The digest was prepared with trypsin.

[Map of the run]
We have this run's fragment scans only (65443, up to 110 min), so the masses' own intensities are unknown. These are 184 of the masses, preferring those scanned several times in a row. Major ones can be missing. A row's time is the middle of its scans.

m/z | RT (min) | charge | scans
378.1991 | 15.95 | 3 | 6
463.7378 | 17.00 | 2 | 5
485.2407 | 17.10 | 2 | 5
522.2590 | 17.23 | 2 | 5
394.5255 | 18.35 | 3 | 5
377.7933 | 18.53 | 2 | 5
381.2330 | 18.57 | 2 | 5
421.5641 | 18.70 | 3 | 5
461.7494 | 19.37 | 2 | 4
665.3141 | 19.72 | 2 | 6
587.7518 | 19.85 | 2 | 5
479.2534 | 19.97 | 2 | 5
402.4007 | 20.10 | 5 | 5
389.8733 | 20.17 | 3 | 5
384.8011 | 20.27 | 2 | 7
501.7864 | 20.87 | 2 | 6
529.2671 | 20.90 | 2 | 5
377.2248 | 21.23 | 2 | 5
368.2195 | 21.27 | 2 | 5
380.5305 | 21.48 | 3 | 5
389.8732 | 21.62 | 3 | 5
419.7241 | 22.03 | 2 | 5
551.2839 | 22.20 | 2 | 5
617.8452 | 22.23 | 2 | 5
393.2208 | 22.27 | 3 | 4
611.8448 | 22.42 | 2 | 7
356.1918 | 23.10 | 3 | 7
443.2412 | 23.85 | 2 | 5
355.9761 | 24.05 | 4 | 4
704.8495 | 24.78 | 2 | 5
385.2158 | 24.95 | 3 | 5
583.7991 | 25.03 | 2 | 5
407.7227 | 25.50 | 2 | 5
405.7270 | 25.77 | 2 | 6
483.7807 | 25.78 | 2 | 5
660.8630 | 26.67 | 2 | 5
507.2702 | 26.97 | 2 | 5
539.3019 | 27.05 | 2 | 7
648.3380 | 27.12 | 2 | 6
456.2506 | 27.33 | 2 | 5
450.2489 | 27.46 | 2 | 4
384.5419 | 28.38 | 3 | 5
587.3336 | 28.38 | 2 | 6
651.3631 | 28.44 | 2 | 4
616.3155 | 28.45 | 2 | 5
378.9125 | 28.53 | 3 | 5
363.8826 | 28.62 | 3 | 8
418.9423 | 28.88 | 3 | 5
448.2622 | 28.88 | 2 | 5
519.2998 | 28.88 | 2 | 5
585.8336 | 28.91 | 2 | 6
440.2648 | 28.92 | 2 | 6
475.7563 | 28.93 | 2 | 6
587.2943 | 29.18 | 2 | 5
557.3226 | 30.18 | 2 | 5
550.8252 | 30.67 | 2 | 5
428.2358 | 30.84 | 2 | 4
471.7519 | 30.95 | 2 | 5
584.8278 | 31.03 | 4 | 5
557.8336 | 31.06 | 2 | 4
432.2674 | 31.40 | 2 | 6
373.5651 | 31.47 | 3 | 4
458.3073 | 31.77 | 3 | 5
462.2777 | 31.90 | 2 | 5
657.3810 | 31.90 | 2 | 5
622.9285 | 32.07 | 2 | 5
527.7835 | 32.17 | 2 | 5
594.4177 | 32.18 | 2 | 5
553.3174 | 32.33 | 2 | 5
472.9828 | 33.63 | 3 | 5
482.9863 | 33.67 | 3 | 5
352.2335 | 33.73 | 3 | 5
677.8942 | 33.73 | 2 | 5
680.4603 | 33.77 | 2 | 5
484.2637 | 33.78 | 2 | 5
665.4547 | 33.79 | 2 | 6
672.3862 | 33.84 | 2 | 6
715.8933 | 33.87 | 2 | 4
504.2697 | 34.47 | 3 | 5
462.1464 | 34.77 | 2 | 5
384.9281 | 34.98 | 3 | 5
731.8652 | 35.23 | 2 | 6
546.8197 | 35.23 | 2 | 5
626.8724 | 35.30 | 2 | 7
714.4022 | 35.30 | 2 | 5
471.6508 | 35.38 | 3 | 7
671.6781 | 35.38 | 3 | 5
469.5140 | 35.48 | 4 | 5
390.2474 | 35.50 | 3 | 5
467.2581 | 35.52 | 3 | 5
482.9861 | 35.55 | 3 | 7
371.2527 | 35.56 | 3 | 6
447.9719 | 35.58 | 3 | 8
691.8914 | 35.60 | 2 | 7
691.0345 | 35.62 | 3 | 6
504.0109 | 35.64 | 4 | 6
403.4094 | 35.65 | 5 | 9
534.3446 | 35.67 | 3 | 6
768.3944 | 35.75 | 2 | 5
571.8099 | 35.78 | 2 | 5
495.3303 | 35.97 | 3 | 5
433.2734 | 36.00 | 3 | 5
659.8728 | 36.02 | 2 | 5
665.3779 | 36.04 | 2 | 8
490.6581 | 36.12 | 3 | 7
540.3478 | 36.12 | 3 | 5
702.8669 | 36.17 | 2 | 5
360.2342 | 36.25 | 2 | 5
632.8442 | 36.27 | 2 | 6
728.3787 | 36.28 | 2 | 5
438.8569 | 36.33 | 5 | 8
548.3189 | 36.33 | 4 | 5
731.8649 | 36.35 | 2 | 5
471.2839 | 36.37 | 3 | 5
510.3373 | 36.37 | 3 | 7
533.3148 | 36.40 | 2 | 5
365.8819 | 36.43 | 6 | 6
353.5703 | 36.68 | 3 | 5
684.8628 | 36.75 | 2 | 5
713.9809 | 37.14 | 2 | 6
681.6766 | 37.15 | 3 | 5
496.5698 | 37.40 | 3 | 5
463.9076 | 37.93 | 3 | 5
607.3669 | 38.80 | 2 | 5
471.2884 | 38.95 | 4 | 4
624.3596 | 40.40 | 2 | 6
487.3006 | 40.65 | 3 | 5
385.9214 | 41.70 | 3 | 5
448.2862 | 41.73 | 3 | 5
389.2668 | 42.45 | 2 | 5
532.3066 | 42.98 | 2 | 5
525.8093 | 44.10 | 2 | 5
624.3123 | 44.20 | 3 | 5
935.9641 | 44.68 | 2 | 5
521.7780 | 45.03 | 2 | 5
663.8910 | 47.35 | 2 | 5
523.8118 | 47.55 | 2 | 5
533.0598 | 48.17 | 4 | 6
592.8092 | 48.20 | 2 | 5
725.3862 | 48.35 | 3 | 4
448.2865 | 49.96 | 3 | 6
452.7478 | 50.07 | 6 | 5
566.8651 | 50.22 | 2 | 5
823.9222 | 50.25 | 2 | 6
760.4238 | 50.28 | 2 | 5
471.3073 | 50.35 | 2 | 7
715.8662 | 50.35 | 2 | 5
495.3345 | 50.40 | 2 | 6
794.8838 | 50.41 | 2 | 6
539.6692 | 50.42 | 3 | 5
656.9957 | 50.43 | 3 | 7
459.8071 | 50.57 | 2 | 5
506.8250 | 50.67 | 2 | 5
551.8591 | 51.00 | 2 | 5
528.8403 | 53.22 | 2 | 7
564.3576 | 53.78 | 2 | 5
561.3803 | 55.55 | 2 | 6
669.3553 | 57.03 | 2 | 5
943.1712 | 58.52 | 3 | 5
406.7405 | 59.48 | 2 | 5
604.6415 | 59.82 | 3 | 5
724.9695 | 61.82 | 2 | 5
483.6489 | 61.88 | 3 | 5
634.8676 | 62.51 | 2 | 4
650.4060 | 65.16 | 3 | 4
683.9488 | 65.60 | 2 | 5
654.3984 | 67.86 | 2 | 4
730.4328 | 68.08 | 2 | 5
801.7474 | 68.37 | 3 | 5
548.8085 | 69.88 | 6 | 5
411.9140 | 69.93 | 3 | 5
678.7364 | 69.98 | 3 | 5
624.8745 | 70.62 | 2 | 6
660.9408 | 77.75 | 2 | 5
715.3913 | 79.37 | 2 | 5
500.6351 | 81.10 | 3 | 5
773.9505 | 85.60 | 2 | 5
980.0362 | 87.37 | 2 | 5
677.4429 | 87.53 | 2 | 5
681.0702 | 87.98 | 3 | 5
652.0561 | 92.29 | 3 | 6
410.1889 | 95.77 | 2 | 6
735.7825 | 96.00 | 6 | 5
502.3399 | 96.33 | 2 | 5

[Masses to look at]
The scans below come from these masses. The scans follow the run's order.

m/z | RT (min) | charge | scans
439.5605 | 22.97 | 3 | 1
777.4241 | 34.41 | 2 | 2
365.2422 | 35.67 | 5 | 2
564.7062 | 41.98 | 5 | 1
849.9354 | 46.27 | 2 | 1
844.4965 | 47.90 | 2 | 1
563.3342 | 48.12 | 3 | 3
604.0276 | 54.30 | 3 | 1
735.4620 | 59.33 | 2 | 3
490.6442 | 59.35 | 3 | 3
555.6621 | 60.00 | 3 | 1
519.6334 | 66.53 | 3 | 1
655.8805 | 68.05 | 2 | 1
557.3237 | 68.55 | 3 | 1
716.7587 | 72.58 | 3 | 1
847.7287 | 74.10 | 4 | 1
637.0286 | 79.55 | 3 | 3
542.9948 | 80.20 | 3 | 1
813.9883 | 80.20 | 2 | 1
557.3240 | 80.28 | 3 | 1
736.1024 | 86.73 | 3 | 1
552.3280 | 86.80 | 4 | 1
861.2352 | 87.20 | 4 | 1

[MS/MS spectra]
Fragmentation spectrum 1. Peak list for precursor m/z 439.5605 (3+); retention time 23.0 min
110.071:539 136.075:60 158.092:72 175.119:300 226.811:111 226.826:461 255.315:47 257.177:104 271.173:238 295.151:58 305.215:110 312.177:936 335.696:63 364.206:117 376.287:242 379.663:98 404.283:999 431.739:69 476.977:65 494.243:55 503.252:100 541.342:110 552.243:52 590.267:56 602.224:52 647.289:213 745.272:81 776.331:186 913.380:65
Assignment: [TMTpro]-VHQ[Deamidated]GYDHR
Certainty: very strong, 99%
Assignments: 175.119 [y_1], 312.177 [y_2], 590.267 [y_4], 647.289 [y_5], 776.331 [y_6], 404.283 [b_1], 541.342 [b_2], 271.173 [b_2^2+], 335.696 [b_3^2+], 364.206 [b_4^2+], 503.252 [b_6^2+], 158.092 [y_1-17], 295.151 [y_2-17], 379.663 [y_6-18^2+], 494.243 [b_6-18^2+], 376.287 [a_1], 110.071 [H immonium], 136.075 [Y immonium], 305.215 [intact tag]

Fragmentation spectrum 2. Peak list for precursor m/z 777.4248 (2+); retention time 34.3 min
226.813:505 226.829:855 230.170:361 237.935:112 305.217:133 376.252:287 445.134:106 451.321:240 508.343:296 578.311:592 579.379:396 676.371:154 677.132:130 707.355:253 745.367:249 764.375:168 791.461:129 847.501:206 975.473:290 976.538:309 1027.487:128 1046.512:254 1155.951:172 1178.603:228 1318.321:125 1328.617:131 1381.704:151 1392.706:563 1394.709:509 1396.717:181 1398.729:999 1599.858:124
Assignment: [TMTpro]-ASDQ[Deamidated]GPNAGK[TMTpro]
Certainty: very strong, 99%
Assignments: 451.321 [y_1], 508.343 [y_2], 579.379 [y_3], 847.501 [y_6], 976.538 [y_7], 1178.603 [y_9], 376.252 [b_1], 578.311 [b_3], 707.355 [b_4], 764.375 [b_5], 975.473 [b_7], 1046.512 [b_8], 305.217 [intact tag]

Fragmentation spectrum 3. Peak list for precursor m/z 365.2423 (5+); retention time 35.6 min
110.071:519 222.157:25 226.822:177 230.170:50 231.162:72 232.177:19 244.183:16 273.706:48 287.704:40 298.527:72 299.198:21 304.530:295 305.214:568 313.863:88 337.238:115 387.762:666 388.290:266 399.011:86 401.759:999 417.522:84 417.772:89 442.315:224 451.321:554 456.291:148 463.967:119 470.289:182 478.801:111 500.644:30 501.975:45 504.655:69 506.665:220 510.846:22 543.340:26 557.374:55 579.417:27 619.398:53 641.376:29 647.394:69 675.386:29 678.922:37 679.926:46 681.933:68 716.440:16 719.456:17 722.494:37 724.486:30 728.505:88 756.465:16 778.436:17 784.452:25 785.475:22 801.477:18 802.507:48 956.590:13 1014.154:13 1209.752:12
Assignment: [TMTpro]-RLVEHK[TMTpro]K[TMTpro]
Certainty: very strong, 99%
Assignments: 451.321 [y_1], 442.315 [y_2^2+], 510.846 [y_3^2+], 231.162 [b_1^2+], 287.704 [b_2^2+], 337.238 [b_3^2+], 802.507 [b_4], 401.759 [b_4^2+], 470.289 [b_5^2+], 313.863 [b_5^3+], 557.374 [b_2-17], 110.071 [H immonium], 305.214 [intact tag]

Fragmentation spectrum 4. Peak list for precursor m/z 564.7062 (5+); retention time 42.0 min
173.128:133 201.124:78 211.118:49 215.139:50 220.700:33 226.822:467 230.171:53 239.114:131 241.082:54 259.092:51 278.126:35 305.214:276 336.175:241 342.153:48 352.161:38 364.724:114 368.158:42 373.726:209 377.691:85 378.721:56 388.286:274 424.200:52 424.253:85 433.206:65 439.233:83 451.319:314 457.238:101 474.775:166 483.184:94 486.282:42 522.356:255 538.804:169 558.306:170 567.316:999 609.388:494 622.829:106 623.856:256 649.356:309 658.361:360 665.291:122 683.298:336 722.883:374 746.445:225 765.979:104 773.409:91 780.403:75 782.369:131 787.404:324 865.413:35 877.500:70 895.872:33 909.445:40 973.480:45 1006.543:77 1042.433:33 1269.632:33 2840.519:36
Assignment: TVTHEDVTK[TMTpro]EELGGATTHSAK[TMTpro]
Certainty: very strong, 99%
Assignments: 451.319 [y_1], 522.356 [y_2], 609.388 [y_3], 746.445 [y_4], 373.726 [y_4^2+], 424.253 [y_5^2+], 474.775 [y_6^2+], 538.804 [y_8^2+], 567.316 [y_9^2+], 623.856 [y_10^2+], 201.124 [b_2], 439.233 [b_4], 683.298 [b_6], 342.153 [b_6^2+], 782.369 [b_7], 658.361 [b_9^2+], 722.883 [b_10^2+], 787.404 [b_11^2+], 364.724 [y_4-18^2+], 558.306 [y_9-18^2+], 665.291 [b_6-18], 433.206 [b_8-18^2+], 649.356 [b_9-18^2+], 173.128 [a_2], 211.118 [int(TH-28)], 239.114 [int(TH)], 241.082 [int(EE-18)], 259.092 [int(EE)], 368.158 [int(THE)], 483.184 [int(THED)], 305.214 [intact tag]

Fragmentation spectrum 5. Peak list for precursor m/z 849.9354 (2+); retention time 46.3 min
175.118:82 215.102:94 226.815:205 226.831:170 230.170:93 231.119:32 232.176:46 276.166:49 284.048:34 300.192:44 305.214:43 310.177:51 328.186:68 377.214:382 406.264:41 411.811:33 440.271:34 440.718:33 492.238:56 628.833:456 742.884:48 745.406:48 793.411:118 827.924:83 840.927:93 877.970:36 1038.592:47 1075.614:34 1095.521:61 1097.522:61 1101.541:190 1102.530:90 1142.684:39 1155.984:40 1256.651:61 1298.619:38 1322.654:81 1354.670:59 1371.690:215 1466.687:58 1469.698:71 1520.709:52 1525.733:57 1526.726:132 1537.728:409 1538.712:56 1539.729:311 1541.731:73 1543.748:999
Assignment: [Acetyl]-ATIDSMNK[TMTpro]DTTR
Certainty: very strong, 99%
Assignments: 175.118 [y_1], 276.166 [y_2], 377.214 [y_3], 492.238 [y_4], 1038.592 [y_6], 1256.651 [y_8], 628.833 [y_8^2+], 1371.690 [y_9], 742.884 [y_10^2+], 793.411 [y_11^2+], 215.102 [b_2], 328.186 [b_3], 1322.654 [b_9], 310.177 [b_3-18], 300.192 [a_3], 840.927 [p-18^2+], 305.214 [intact tag]

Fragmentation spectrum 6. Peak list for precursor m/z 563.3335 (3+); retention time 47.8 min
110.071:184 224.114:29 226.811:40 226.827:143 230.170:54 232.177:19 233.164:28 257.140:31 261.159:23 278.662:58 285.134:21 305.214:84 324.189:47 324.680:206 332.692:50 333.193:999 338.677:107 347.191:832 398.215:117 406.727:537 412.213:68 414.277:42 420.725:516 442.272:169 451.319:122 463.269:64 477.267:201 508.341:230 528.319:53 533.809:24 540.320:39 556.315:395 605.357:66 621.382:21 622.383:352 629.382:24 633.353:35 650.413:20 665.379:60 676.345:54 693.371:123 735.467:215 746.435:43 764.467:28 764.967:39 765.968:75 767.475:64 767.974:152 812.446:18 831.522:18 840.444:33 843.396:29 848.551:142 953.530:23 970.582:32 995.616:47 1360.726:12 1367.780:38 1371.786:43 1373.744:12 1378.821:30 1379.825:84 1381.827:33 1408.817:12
Assignment: [TMTpro]-HNHFLLNGK[TMTpro]
Certainty: very strong, 99%
Assignments: 451.319 [y_1], 508.341 [y_2], 622.383 [y_3], 735.467 [y_4], 848.551 [y_5], 995.616 [y_6], 442.272 [b_1], 556.315 [b_2], 278.662 [b_2^2+], 693.371 [b_3], 347.191 [b_3^2+], 840.444 [b_4], 420.725 [b_4^2+], 953.530 [b_5], 477.267 [b_5^2+], 533.809 [b_6^2+], 605.357 [y_3-17], 831.522 [y_5-17], 676.345 [b_3-17], 338.677 [b_3-17^2+], 412.213 [b_4-17^2+], 414.277 [a_1], 528.319 [a_2], 665.379 [a_3], 812.446 [a_4], 233.164 [int(FL-28)], 257.140 [int(HF-28)], 261.159 [int(FL)], 285.134 [int(HF)], 398.215 [int(HFL)], 110.071 [H immonium], 305.214 [intact tag]

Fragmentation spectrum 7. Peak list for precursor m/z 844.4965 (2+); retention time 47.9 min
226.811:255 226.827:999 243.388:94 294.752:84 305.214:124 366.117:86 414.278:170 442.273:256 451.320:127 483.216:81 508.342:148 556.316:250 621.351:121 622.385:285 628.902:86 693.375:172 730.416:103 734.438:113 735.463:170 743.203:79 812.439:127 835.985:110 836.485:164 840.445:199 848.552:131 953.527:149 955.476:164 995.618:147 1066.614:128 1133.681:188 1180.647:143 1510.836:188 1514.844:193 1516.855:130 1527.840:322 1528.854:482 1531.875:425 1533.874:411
The same neutral mass as scan 6, at another charge and at about the same time. Recurring here: that scan's b_4, b_5, y_1, y_2, y_3, y_4, y_5 and y_6.
Assignment: [TMTpro]-HNHFLLNGK[TMTpro]
Certainty: very strong, 99%
Assignments: 451.320 [y_1], 508.342 [y_2], 622.385 [y_3], 735.463 [y_4], 848.552 [y_5], 995.618 [y_6], 442.273 [b_1], 556.316 [b_2], 693.375 [b_3], 840.445 [b_4], 953.527 [b_5], 1066.614 [b_6], 1180.647 [b_7], 414.278 [a_1], 835.985 [p-17^2+], 305.214 [intact tag], 836.485 [p-17^2+ iso1]

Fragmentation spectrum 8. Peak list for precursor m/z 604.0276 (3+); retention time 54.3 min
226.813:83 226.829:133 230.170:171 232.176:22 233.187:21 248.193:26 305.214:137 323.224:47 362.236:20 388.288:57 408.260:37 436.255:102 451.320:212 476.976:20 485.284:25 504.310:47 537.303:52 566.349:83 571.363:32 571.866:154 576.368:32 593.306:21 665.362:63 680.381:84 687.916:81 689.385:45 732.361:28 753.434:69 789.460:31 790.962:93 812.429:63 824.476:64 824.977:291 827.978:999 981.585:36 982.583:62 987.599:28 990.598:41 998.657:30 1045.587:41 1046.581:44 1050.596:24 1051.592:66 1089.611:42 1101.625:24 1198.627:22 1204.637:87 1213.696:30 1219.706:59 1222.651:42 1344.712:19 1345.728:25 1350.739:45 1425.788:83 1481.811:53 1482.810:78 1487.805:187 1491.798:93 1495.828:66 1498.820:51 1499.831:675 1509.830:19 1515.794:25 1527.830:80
Assignment: [TMTpro]-MTQFK[TMTpro]DK[TMTpro]
Certainty: strong, 90%
Assignments: 451.320 [y_1], 566.349 [y_2], 998.657 [y_3], 687.916 [y_6^2+], 436.255 [b_1], 537.303 [b_2], 665.362 [b_3], 812.429 [b_4], 680.381 [b_6^2+], 408.260 [a_1], 305.214 [intact tag]

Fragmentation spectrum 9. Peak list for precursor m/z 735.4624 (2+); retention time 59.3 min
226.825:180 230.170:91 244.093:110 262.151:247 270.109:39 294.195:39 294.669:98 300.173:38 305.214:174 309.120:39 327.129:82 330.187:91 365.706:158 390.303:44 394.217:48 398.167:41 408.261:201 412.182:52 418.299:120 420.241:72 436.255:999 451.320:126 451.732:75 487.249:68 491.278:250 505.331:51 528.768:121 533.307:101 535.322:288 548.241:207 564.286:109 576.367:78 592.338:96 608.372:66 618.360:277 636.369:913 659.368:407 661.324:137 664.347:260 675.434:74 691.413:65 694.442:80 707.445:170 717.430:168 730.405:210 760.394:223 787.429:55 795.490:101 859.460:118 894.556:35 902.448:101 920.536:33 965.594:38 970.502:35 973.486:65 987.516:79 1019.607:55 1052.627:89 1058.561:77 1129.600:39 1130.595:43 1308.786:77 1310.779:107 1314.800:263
Assignment: [TMTpro]-ISAVTSGVK[TMTpro]
Certainty: strong, 90%
Assignments: 451.320 [y_1], 694.442 [y_4], 795.490 [y_5], 894.556 [y_6], 965.594 [y_7], 1052.627 [y_8], 418.299 [b_1], 505.331 [b_2], 576.367 [b_3], 675.434 [b_4], 920.536 [b_7], 1019.607 [b_8], 390.303 [a_1], 305.214 [intact tag]
Likely also present: [TMTpro]-DAPAAGDATAAQVVLGNDSR, charge 3, m/z 735.05; its peaks: 262.151 [y_2], 491.278 [b_2], 548.241 [y_5], 659.368 [b_4], 661.324 [y_6], 730.405 [b_5], 760.394 [y_7], 787.429 [b_6], 859.460 [y_8], 902.448 [b_7], 973.486 [b_8], 987.516 [y_9], 1058.561 [y_10], 1129.600 [y_11]

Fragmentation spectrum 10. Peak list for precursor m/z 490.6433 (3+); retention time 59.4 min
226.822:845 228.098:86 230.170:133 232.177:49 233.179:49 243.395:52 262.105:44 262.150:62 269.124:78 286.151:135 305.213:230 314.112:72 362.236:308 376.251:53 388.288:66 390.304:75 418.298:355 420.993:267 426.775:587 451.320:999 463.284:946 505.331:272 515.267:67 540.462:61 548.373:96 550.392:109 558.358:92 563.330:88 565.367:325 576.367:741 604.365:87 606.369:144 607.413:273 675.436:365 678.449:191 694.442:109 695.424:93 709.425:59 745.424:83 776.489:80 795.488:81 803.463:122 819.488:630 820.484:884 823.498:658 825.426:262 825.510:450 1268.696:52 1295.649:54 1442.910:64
Same neutral mass as scan 9, in a different charge state and at about the same time. Recurring here: scan 9's b_1, b_2, b_3, b_4, y_1, y_4 and y_5.
Assignment: [TMTpro]-ISAVTSGVK[TMTpro]
Certainty: very strong, 99%
Assignments: 451.320 [y_1], 550.392 [y_2], 607.413 [y_3], 694.442 [y_4], 795.488 [y_5], 418.298 [b_1], 505.331 [b_2], 576.367 [b_3], 675.436 [b_4], 776.489 [b_5], 558.358 [b_3-18], 390.304 [a_1], 548.373 [a_3], 305.213 [intact tag]

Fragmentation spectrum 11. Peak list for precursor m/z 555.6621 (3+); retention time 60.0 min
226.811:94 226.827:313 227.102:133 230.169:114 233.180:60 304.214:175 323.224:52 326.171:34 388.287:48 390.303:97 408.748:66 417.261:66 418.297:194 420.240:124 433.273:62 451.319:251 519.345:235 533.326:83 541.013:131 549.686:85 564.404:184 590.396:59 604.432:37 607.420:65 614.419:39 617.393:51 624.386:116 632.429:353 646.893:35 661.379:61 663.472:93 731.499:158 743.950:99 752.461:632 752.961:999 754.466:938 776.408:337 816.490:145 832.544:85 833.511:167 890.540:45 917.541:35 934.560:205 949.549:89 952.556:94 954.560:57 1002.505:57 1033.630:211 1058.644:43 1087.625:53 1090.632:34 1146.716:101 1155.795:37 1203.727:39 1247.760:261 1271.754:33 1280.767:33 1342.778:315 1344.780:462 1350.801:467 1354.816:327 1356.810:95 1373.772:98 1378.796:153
Assignment: [TMTpro]-DIQDPEVIK[TMTpro]
Certainty: strong, 90%
Assignments: 451.319 [y_1], 564.404 [y_2], 663.472 [y_3], 420.240 [b_1], 533.326 [b_2], 661.379 [b_3], 776.408 [b_4], 1002.505 [b_6]
Likely also present: [TMTpro]-LTIVTPEK[TMTpro]R, charge 3, m/z 555.69; its peaks: 519.345 [b_2], 607.420 [y_2], 632.429 [b_3], 731.499 [b_4], 832.544 [b_5], 833.511 [y_4], 934.560 [y_5], 1033.630 [y_6], 1058.644 [b_7], 1146.716 [y_7], 1247.760 [y_8]

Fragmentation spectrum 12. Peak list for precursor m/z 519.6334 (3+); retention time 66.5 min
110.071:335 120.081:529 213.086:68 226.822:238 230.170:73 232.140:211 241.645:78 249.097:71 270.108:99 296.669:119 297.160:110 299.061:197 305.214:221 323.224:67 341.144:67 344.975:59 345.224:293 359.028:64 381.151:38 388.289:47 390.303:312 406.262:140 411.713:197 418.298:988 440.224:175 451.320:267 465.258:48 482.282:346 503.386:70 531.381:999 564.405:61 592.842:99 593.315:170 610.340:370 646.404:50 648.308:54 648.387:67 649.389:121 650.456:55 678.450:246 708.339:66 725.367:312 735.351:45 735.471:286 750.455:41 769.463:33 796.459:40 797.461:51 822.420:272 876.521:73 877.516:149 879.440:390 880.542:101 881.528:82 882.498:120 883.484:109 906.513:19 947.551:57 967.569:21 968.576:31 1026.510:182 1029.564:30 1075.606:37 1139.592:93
Assignment: [TMTpro]-ILFGPDQHLGR
Certainty: very strong, 99%
Assignments: 232.140 [y_2], 345.224 [y_3], 482.282 [y_4], 241.645 [y_4^2+], 610.340 [y_5], 725.367 [y_6], 822.420 [y_7], 411.713 [y_7^2+], 879.440 [y_8], 440.224 [y_8^2+], 1026.510 [y_9], 1139.592 [y_10], 418.298 [b_1], 531.381 [b_2], 678.450 [b_3], 735.471 [b_4], 947.551 [b_6], 1075.606 [b_7], 465.258 [y_4-17], 593.315 [y_5-17], 297.160 [y_5-17^2+], 708.339 [y_6-17], 390.303 [a_1], 503.386 [a_2], 650.456 [a_3], 213.086 [int(PD)], 270.108 [int(GPD)], 341.144 [int(PDQ)], 381.151 [int(DQH)], 648.308 [int(PDQHLG)], 110.071 [H immonium], 120.081 [F immonium], 305.214 [intact tag]

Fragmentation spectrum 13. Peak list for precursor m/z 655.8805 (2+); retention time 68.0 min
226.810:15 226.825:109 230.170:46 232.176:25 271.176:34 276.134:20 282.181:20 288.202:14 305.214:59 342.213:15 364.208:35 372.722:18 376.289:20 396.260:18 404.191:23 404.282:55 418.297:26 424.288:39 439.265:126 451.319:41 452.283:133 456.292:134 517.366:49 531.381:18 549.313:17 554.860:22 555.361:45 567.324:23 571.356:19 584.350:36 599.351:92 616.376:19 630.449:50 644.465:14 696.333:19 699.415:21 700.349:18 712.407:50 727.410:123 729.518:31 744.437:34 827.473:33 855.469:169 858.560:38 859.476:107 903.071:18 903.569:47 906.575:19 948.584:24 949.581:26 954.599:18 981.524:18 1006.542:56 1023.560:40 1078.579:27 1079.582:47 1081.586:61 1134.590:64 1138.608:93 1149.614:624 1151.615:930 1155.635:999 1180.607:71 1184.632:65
Assignment: [TMTpro]-FFQQPALR
Certainty: very strong, 99%
Assignments: 288.202 [y_2], 456.292 [y_4], 584.350 [y_5], 712.407 [y_6], 859.476 [y_7], 452.283 [b_1], 599.351 [b_2], 727.410 [b_3], 855.469 [b_4], 1023.560 [b_6], 271.176 [y_2-17], 342.213 [y_3-17], 439.265 [y_4-17], 567.324 [y_5-17], 424.288 [a_1], 571.356 [a_2], 699.415 [a_3], 827.473 [a_4], 282.181 [int(PAL)], 404.191 [int(FQQ)], 305.214 [intact tag]

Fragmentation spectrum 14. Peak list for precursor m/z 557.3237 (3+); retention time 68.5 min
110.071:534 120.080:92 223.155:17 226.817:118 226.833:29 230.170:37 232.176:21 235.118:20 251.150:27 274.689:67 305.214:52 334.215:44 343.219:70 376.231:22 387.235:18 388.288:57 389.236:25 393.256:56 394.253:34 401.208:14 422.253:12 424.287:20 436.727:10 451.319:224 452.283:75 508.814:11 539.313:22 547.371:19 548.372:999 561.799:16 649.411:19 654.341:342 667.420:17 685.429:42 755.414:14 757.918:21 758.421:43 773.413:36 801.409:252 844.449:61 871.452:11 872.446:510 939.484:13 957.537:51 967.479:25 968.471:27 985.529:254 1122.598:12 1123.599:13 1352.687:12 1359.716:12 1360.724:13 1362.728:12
Assignment: [TMTpro]-FSDFALHPK[TMTpro]
Certainty: very strong, 99%
Assignments: 451.319 [y_1], 548.372 [y_2], 274.689 [y_2^2+], 685.429 [y_3], 343.219 [y_3^2+], 508.814 [y_6^2+], 452.283 [b_1], 539.313 [b_2], 654.341 [b_3], 801.409 [b_4], 872.446 [b_5], 985.529 [b_6], 1122.598 [b_7], 561.799 [b_7^2+], 667.420 [y_3-18], 424.287 [a_1], 773.413 [a_4], 844.449 [a_5], 957.537 [a_6], 223.155 [int(LH-28)], 235.118 [int(HP)], 251.150 [int(LH)], 110.071 [H immonium], 120.080 [F immonium], 305.214 [intact tag], 1123.599 [b_7 iso1]

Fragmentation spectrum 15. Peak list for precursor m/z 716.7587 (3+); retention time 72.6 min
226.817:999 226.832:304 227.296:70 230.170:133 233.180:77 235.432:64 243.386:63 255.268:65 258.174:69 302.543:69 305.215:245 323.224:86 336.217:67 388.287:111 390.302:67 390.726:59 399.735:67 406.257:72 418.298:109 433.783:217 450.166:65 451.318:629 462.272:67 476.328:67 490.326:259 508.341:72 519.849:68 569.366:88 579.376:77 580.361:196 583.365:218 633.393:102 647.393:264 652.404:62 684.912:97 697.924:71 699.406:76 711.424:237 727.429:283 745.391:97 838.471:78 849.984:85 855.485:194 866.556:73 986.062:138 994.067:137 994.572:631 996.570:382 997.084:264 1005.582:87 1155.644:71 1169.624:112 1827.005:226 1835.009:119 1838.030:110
Assignment: [TMTpro]-K[TMTpro]ELWQQFEK[TMTpro]
Certainty: very strong, 99%
Assignments: 451.318 [y_1], 580.361 [y_2], 727.429 [y_3], 855.485 [y_4], 1169.624 [y_6], 866.556 [b_2], 433.783 [b_2^2+], 490.326 [b_3^2+], 583.365 [b_4^2+], 647.393 [b_5^2+], 711.424 [b_6^2+], 305.215 [intact tag]

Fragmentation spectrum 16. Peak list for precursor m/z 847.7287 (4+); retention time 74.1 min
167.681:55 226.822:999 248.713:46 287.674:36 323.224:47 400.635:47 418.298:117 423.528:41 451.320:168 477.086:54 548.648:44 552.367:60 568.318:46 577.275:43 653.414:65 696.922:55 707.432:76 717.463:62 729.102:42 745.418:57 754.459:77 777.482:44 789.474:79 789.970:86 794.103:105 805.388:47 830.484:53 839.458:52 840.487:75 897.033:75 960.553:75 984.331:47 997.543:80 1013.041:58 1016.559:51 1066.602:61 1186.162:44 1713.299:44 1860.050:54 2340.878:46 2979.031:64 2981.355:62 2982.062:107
Assignment: [TMTpro]-IWLQDK[TMTpro]NATLQETQINETTTK[TMTpro]
Certainty: very strong, 99%
Assignments: 451.320 [y_1], 552.367 [y_2], 653.414 [y_3], 754.459 [y_4], 997.543 [y_6], 418.298 [b_1], 717.463 [b_3], 960.553 [b_5], 696.922 [b_6^2+], 789.474 [b_8^2+], 1016.559 [b_12-17^2+], 1066.602 [b_13-18^2+], 789.970 [b_8^2+ iso1]

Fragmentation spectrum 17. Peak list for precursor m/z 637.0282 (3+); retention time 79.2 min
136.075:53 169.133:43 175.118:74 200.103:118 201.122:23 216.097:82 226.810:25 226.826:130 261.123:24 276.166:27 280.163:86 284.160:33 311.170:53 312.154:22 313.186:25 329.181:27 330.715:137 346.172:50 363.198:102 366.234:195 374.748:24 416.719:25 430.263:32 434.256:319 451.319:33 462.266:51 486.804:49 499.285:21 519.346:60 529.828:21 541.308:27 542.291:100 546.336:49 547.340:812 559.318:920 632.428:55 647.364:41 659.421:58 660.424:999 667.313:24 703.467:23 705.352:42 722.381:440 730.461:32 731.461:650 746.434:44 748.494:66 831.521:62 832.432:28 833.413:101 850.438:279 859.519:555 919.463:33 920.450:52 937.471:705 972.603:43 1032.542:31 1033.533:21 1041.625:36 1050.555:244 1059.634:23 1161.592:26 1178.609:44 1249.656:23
Assignment: [TMTpro]-EILAQLSQYPVSTR
Certainty: very strong, 99%
Assignments: 175.118 [y_1], 276.166 [y_2], 363.198 [y_3], 462.266 [y_4], 559.318 [y_5], 280.163 [y_5^2+], 722.381 [y_6], 850.438 [y_7], 937.471 [y_8], 1050.555 [y_9], 1178.609 [y_10], 1249.656 [y_11], 434.256 [b_1], 547.340 [b_2], 660.424 [b_3], 731.461 [b_4], 859.519 [b_5], 972.603 [b_6], 1059.634 [b_7], 346.172 [y_3-17], 541.308 [y_5-18], 542.291 [y_5-17], 705.352 [y_6-17], 832.432 [y_7-18], 833.413 [y_7-17], 416.719 [y_7-18^2+], 919.463 [y_8-18], 920.450 [y_8-17], 1032.542 [y_9-18], 1033.533 [y_9-17], 1161.592 [y_10-17], 1041.625 [b_7-18], 519.346 [a_2], 632.428 [a_3], 703.467 [a_4], 831.521 [a_5], 200.103 [int(AQ)], 201.122 [int(LS)], 216.097 [int(SQ)], 261.123 [int(YP)], 284.160 [int(PVS)], 311.170 [int(QLS-18)], 313.186 [int(LAQ)], 329.181 [int(QLS)], 136.075 [Y immonium]

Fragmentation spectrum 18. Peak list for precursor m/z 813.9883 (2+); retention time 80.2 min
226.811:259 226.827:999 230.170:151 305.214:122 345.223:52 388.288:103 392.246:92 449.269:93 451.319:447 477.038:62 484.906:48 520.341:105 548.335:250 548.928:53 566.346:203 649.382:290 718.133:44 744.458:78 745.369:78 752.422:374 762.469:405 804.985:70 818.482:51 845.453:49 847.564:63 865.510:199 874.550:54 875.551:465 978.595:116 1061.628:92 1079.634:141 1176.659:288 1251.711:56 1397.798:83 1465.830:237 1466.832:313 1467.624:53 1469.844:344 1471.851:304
Assignment: [TMTpro]-SGVTLLWDK[TMTpro]
Certainty: very strong, 99%
Assignments: 451.319 [y_1], 566.346 [y_2], 752.422 [y_3], 865.510 [y_4], 978.595 [y_5], 1079.634 [y_6], 392.246 [b_1], 449.269 [b_2], 548.335 [b_3], 649.382 [b_4], 762.469 [b_5], 875.551 [b_6], 1061.628 [b_7], 1176.659 [b_8], 744.458 [b_5-18], 520.341 [a_3], 804.985 [p-18^2+], 305.214 [intact tag]

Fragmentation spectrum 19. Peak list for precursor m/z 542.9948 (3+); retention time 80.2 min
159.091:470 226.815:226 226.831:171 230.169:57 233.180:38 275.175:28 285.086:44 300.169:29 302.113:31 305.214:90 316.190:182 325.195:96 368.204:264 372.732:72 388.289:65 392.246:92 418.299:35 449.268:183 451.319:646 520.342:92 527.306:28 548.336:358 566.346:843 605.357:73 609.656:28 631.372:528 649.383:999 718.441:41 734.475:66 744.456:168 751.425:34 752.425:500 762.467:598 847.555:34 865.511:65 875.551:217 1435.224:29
The same neutral mass as scan 18, at another charge and at about the same time. Recurring here: scan 18's b_3, b_4, b_5, b_6, y_1, y_2, y_3 and y_4.
Assignment: [TMTpro]-SGVTLLWDK[TMTpro]
Certainty: very strong, 99%
Assignments: 451.319 [y_1], 566.346 [y_2], 752.425 [y_3], 865.511 [y_4], 392.246 [b_1], 449.268 [b_2], 548.336 [b_3], 649.383 [b_4], 762.467 [b_5], 875.551 [b_6], 368.204 [y_3-17^2+], 631.372 [b_4-18], 744.456 [b_5-18], 520.342 [a_3], 734.475 [a_5], 847.555 [a_6], 300.169 [int(LW)], 302.113 [int(WD)], 159.091 [W immonium], 305.214 [intact tag]

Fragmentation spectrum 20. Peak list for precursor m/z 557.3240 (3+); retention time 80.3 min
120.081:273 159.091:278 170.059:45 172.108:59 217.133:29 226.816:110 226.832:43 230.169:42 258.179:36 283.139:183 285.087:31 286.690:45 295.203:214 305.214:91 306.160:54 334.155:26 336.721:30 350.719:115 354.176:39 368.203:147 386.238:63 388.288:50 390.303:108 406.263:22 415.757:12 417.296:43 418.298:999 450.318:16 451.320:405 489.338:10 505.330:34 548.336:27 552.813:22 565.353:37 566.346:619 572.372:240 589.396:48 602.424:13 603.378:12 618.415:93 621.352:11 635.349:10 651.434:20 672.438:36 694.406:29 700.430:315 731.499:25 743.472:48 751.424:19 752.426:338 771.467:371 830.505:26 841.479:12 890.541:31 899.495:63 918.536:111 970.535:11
Assignment: [TMTpro]-LPGQAFWDK[TMTpro]
Certainty: very strong, 99%
Assignments: 451.320 [y_1], 566.346 [y_2], 752.426 [y_3], 899.495 [y_4], 970.535 [y_5], 418.298 [b_1], 572.372 [b_3], 700.430 [b_4], 771.467 [b_5], 918.536 [b_6], 548.336 [y_2-18], 368.203 [y_3-17^2+], 390.303 [a_1], 672.438 [a_4], 743.472 [a_5], 890.541 [a_6], 283.139 [int(PGQ)], 306.160 [int(FW-28)], 334.155 [int(FW)], 354.176 [int(PGQA)], 120.081 [F immonium], 159.091 [W immonium], 305.214 [intact tag]

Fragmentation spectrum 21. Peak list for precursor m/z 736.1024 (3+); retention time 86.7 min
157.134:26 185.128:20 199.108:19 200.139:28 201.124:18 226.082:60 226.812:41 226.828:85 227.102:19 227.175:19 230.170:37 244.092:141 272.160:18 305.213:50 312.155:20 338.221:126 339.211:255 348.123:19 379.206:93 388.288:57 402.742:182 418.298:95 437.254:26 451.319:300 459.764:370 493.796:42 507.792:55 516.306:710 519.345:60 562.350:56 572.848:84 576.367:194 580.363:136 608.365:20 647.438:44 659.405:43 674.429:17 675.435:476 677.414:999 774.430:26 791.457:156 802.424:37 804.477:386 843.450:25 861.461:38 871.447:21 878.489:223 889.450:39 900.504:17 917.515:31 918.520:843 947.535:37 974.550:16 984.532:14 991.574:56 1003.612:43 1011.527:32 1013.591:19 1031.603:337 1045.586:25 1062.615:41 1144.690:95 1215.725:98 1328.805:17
Assignment: [TMTpro]-LTGVENLLAISNPEK[TMTpro]
Certainty: very strong, 99%
Assignments: 451.319 [y_1], 580.363 [y_2], 677.414 [y_3], 339.211 [y_3^2+], 791.457 [y_4], 878.489 [y_5], 991.574 [y_6], 1062.615 [y_7], 418.298 [b_1], 519.345 [b_2], 576.367 [b_3], 675.435 [b_4], 804.477 [b_5], 918.520 [b_6], 1031.603 [b_7], 1144.690 [b_8], 1215.725 [b_9], 1328.805 [b_10], 562.350 [y_2-18], 659.405 [y_3-18], 774.430 [y_4-17], 861.461 [y_5-17], 974.550 [y_6-17], 1045.586 [y_7-17], 900.504 [b_6-18], 1013.591 [b_7-18], 647.438 [a_4], 1003.612 [a_7], 157.134 [int(LA-28)], 185.128 [int(LA)], 199.108 [int(PE-28)], 201.124 [int(IS)], 226.082 [int(EN-18)], 227.102 [int(PE)], 227.175 [int(LL)], 244.092 [int(EN)], 272.160 [int(AIS)], 305.213 [intact tag]

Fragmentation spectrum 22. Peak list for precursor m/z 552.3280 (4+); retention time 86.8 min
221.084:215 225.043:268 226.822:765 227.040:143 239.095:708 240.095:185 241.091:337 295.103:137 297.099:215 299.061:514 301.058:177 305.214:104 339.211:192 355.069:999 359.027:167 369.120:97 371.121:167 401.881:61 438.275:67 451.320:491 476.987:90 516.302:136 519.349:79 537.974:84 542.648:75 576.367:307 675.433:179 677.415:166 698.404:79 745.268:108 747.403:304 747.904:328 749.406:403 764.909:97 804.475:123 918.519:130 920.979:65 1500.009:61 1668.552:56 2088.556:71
Same neutral mass as scan 21, at another charge and at about the same time. Recurring here: that scan's b_2, b_3, b_4, b_5, b_6, y_1, y_3 and y_3^2+.
Assignment: [TMTpro]-LTGVENLLAISNPEK[TMTpro]
Certainty: very strong, 99%
Assignments: 451.320 [y_1], 677.415 [y_3], 339.211 [y_3^2+], 519.349 [b_2], 576.367 [b_3], 675.433 [b_4], 804.475 [b_5], 918.519 [b_6], 305.214 [intact tag]

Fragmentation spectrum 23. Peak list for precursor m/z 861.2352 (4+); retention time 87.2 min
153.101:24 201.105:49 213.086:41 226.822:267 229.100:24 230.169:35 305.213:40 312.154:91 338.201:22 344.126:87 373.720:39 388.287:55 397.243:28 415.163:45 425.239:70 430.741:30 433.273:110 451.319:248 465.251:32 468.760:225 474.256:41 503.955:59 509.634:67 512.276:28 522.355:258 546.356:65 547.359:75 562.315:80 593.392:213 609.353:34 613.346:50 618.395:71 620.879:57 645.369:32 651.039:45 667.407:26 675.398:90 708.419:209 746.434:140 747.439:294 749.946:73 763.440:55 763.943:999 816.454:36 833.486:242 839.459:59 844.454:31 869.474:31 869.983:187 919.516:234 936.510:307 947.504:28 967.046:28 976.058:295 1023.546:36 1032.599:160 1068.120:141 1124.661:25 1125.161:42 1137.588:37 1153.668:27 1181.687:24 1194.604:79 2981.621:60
Assignment: [TMTpro]-GAELANSFK[TMTpro]PDVIIALGGGSPMDAAK[TMTpro]
Certainty: very strong, 99%
Assignments: 451.319 [y_1], 522.355 [y_2], 593.392 [y_3], 708.419 [y_4], 839.459 [y_5], 936.510 [y_6], 468.760 [y_6^2+], 1023.546 [y_7], 512.276 [y_7^2+], 1137.588 [y_9], 1194.604 [y_10], 433.273 [b_2], 562.315 [b_3], 675.398 [b_4], 746.434 [b_5], 947.504 [b_7], 763.943 [b_9^2+], 869.983 [b_11^2+], 919.516 [b_12^2+], 976.058 [b_13^2+], 1032.599 [b_14^2+], 1068.120 [b_15^2+], 1124.661 [b_16^2+], 1181.687 [b_18^2+], 967.046 [b_13-18^2+], 201.105 [int(PM-28)], 213.086 [int(PD)], 229.100 [int(PM)], 312.154 [int(PDV)], 344.126 [int(PMD)], 415.163 [int(PMDA)], 425.239 [int(PDVI)], 667.407 [int(SFK[TMTpro])], 305.213 [intact tag], 1125.161 [b_16^2+ iso1]

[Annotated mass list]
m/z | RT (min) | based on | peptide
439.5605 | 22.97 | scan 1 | [TMTpro]-VHQ[Deamidated]GYDHR
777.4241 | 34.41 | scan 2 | [TMTpro]-ASDQ[Deamidated]GPNAGK[TMTpro]
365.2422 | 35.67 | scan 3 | [TMTpro]-RLVEHK[TMTpro]K[TMTpro]
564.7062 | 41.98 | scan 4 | TVTHEDVTK[TMTpro]EELGGATTHSAK[TMTpro]
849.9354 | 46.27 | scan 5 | [Acetyl]-ATIDSMNK[TMTpro]DTTR
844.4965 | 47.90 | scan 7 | [TMTpro]-HNHFLLNGK[TMTpro]
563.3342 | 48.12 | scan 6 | [TMTpro]-HNHFLLNGK[TMTpro]
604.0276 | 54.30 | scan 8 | [TMTpro]-MTQFK[TMTpro]DK[TMTpro]
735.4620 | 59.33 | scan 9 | [TMTpro]-ISAVTSGVK[TMTpro]
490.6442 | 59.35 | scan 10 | [TMTpro]-ISAVTSGVK[TMTpro]
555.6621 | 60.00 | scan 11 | [TMTpro]-DIQDPEVIK[TMTpro]
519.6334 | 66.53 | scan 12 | [TMTpro]-ILFGPDQHLGR
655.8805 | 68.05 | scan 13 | [TMTpro]-FFQQPALR
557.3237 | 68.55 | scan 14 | [TMTpro]-FSDFALHPK[TMTpro]
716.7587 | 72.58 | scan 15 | [TMTpro]-K[TMTpro]ELWQQFEK[TMTpro]
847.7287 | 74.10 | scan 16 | [TMTpro]-IWLQDK[TMTpro]NATLQETQINETTTK[TMTpro]
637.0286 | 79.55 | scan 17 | [TMTpro]-EILAQLSQYPVSTR
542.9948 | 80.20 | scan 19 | [TMTpro]-SGVTLLWDK[TMTpro]
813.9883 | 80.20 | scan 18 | [TMTpro]-SGVTLLWDK[TMTpro]
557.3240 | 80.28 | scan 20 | [TMTpro]-LPGQAFWDK[TMTpro]
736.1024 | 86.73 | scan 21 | [TMTpro]-LTGVENLLAISNPEK[TMTpro]
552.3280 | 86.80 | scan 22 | [TMTpro]-LTGVENLLAISNPEK[TMTpro]
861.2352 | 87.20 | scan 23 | [TMTpro]-GAELANSFK[TMTpro]PDVIIALGGGSPMDAAK[TMTpro]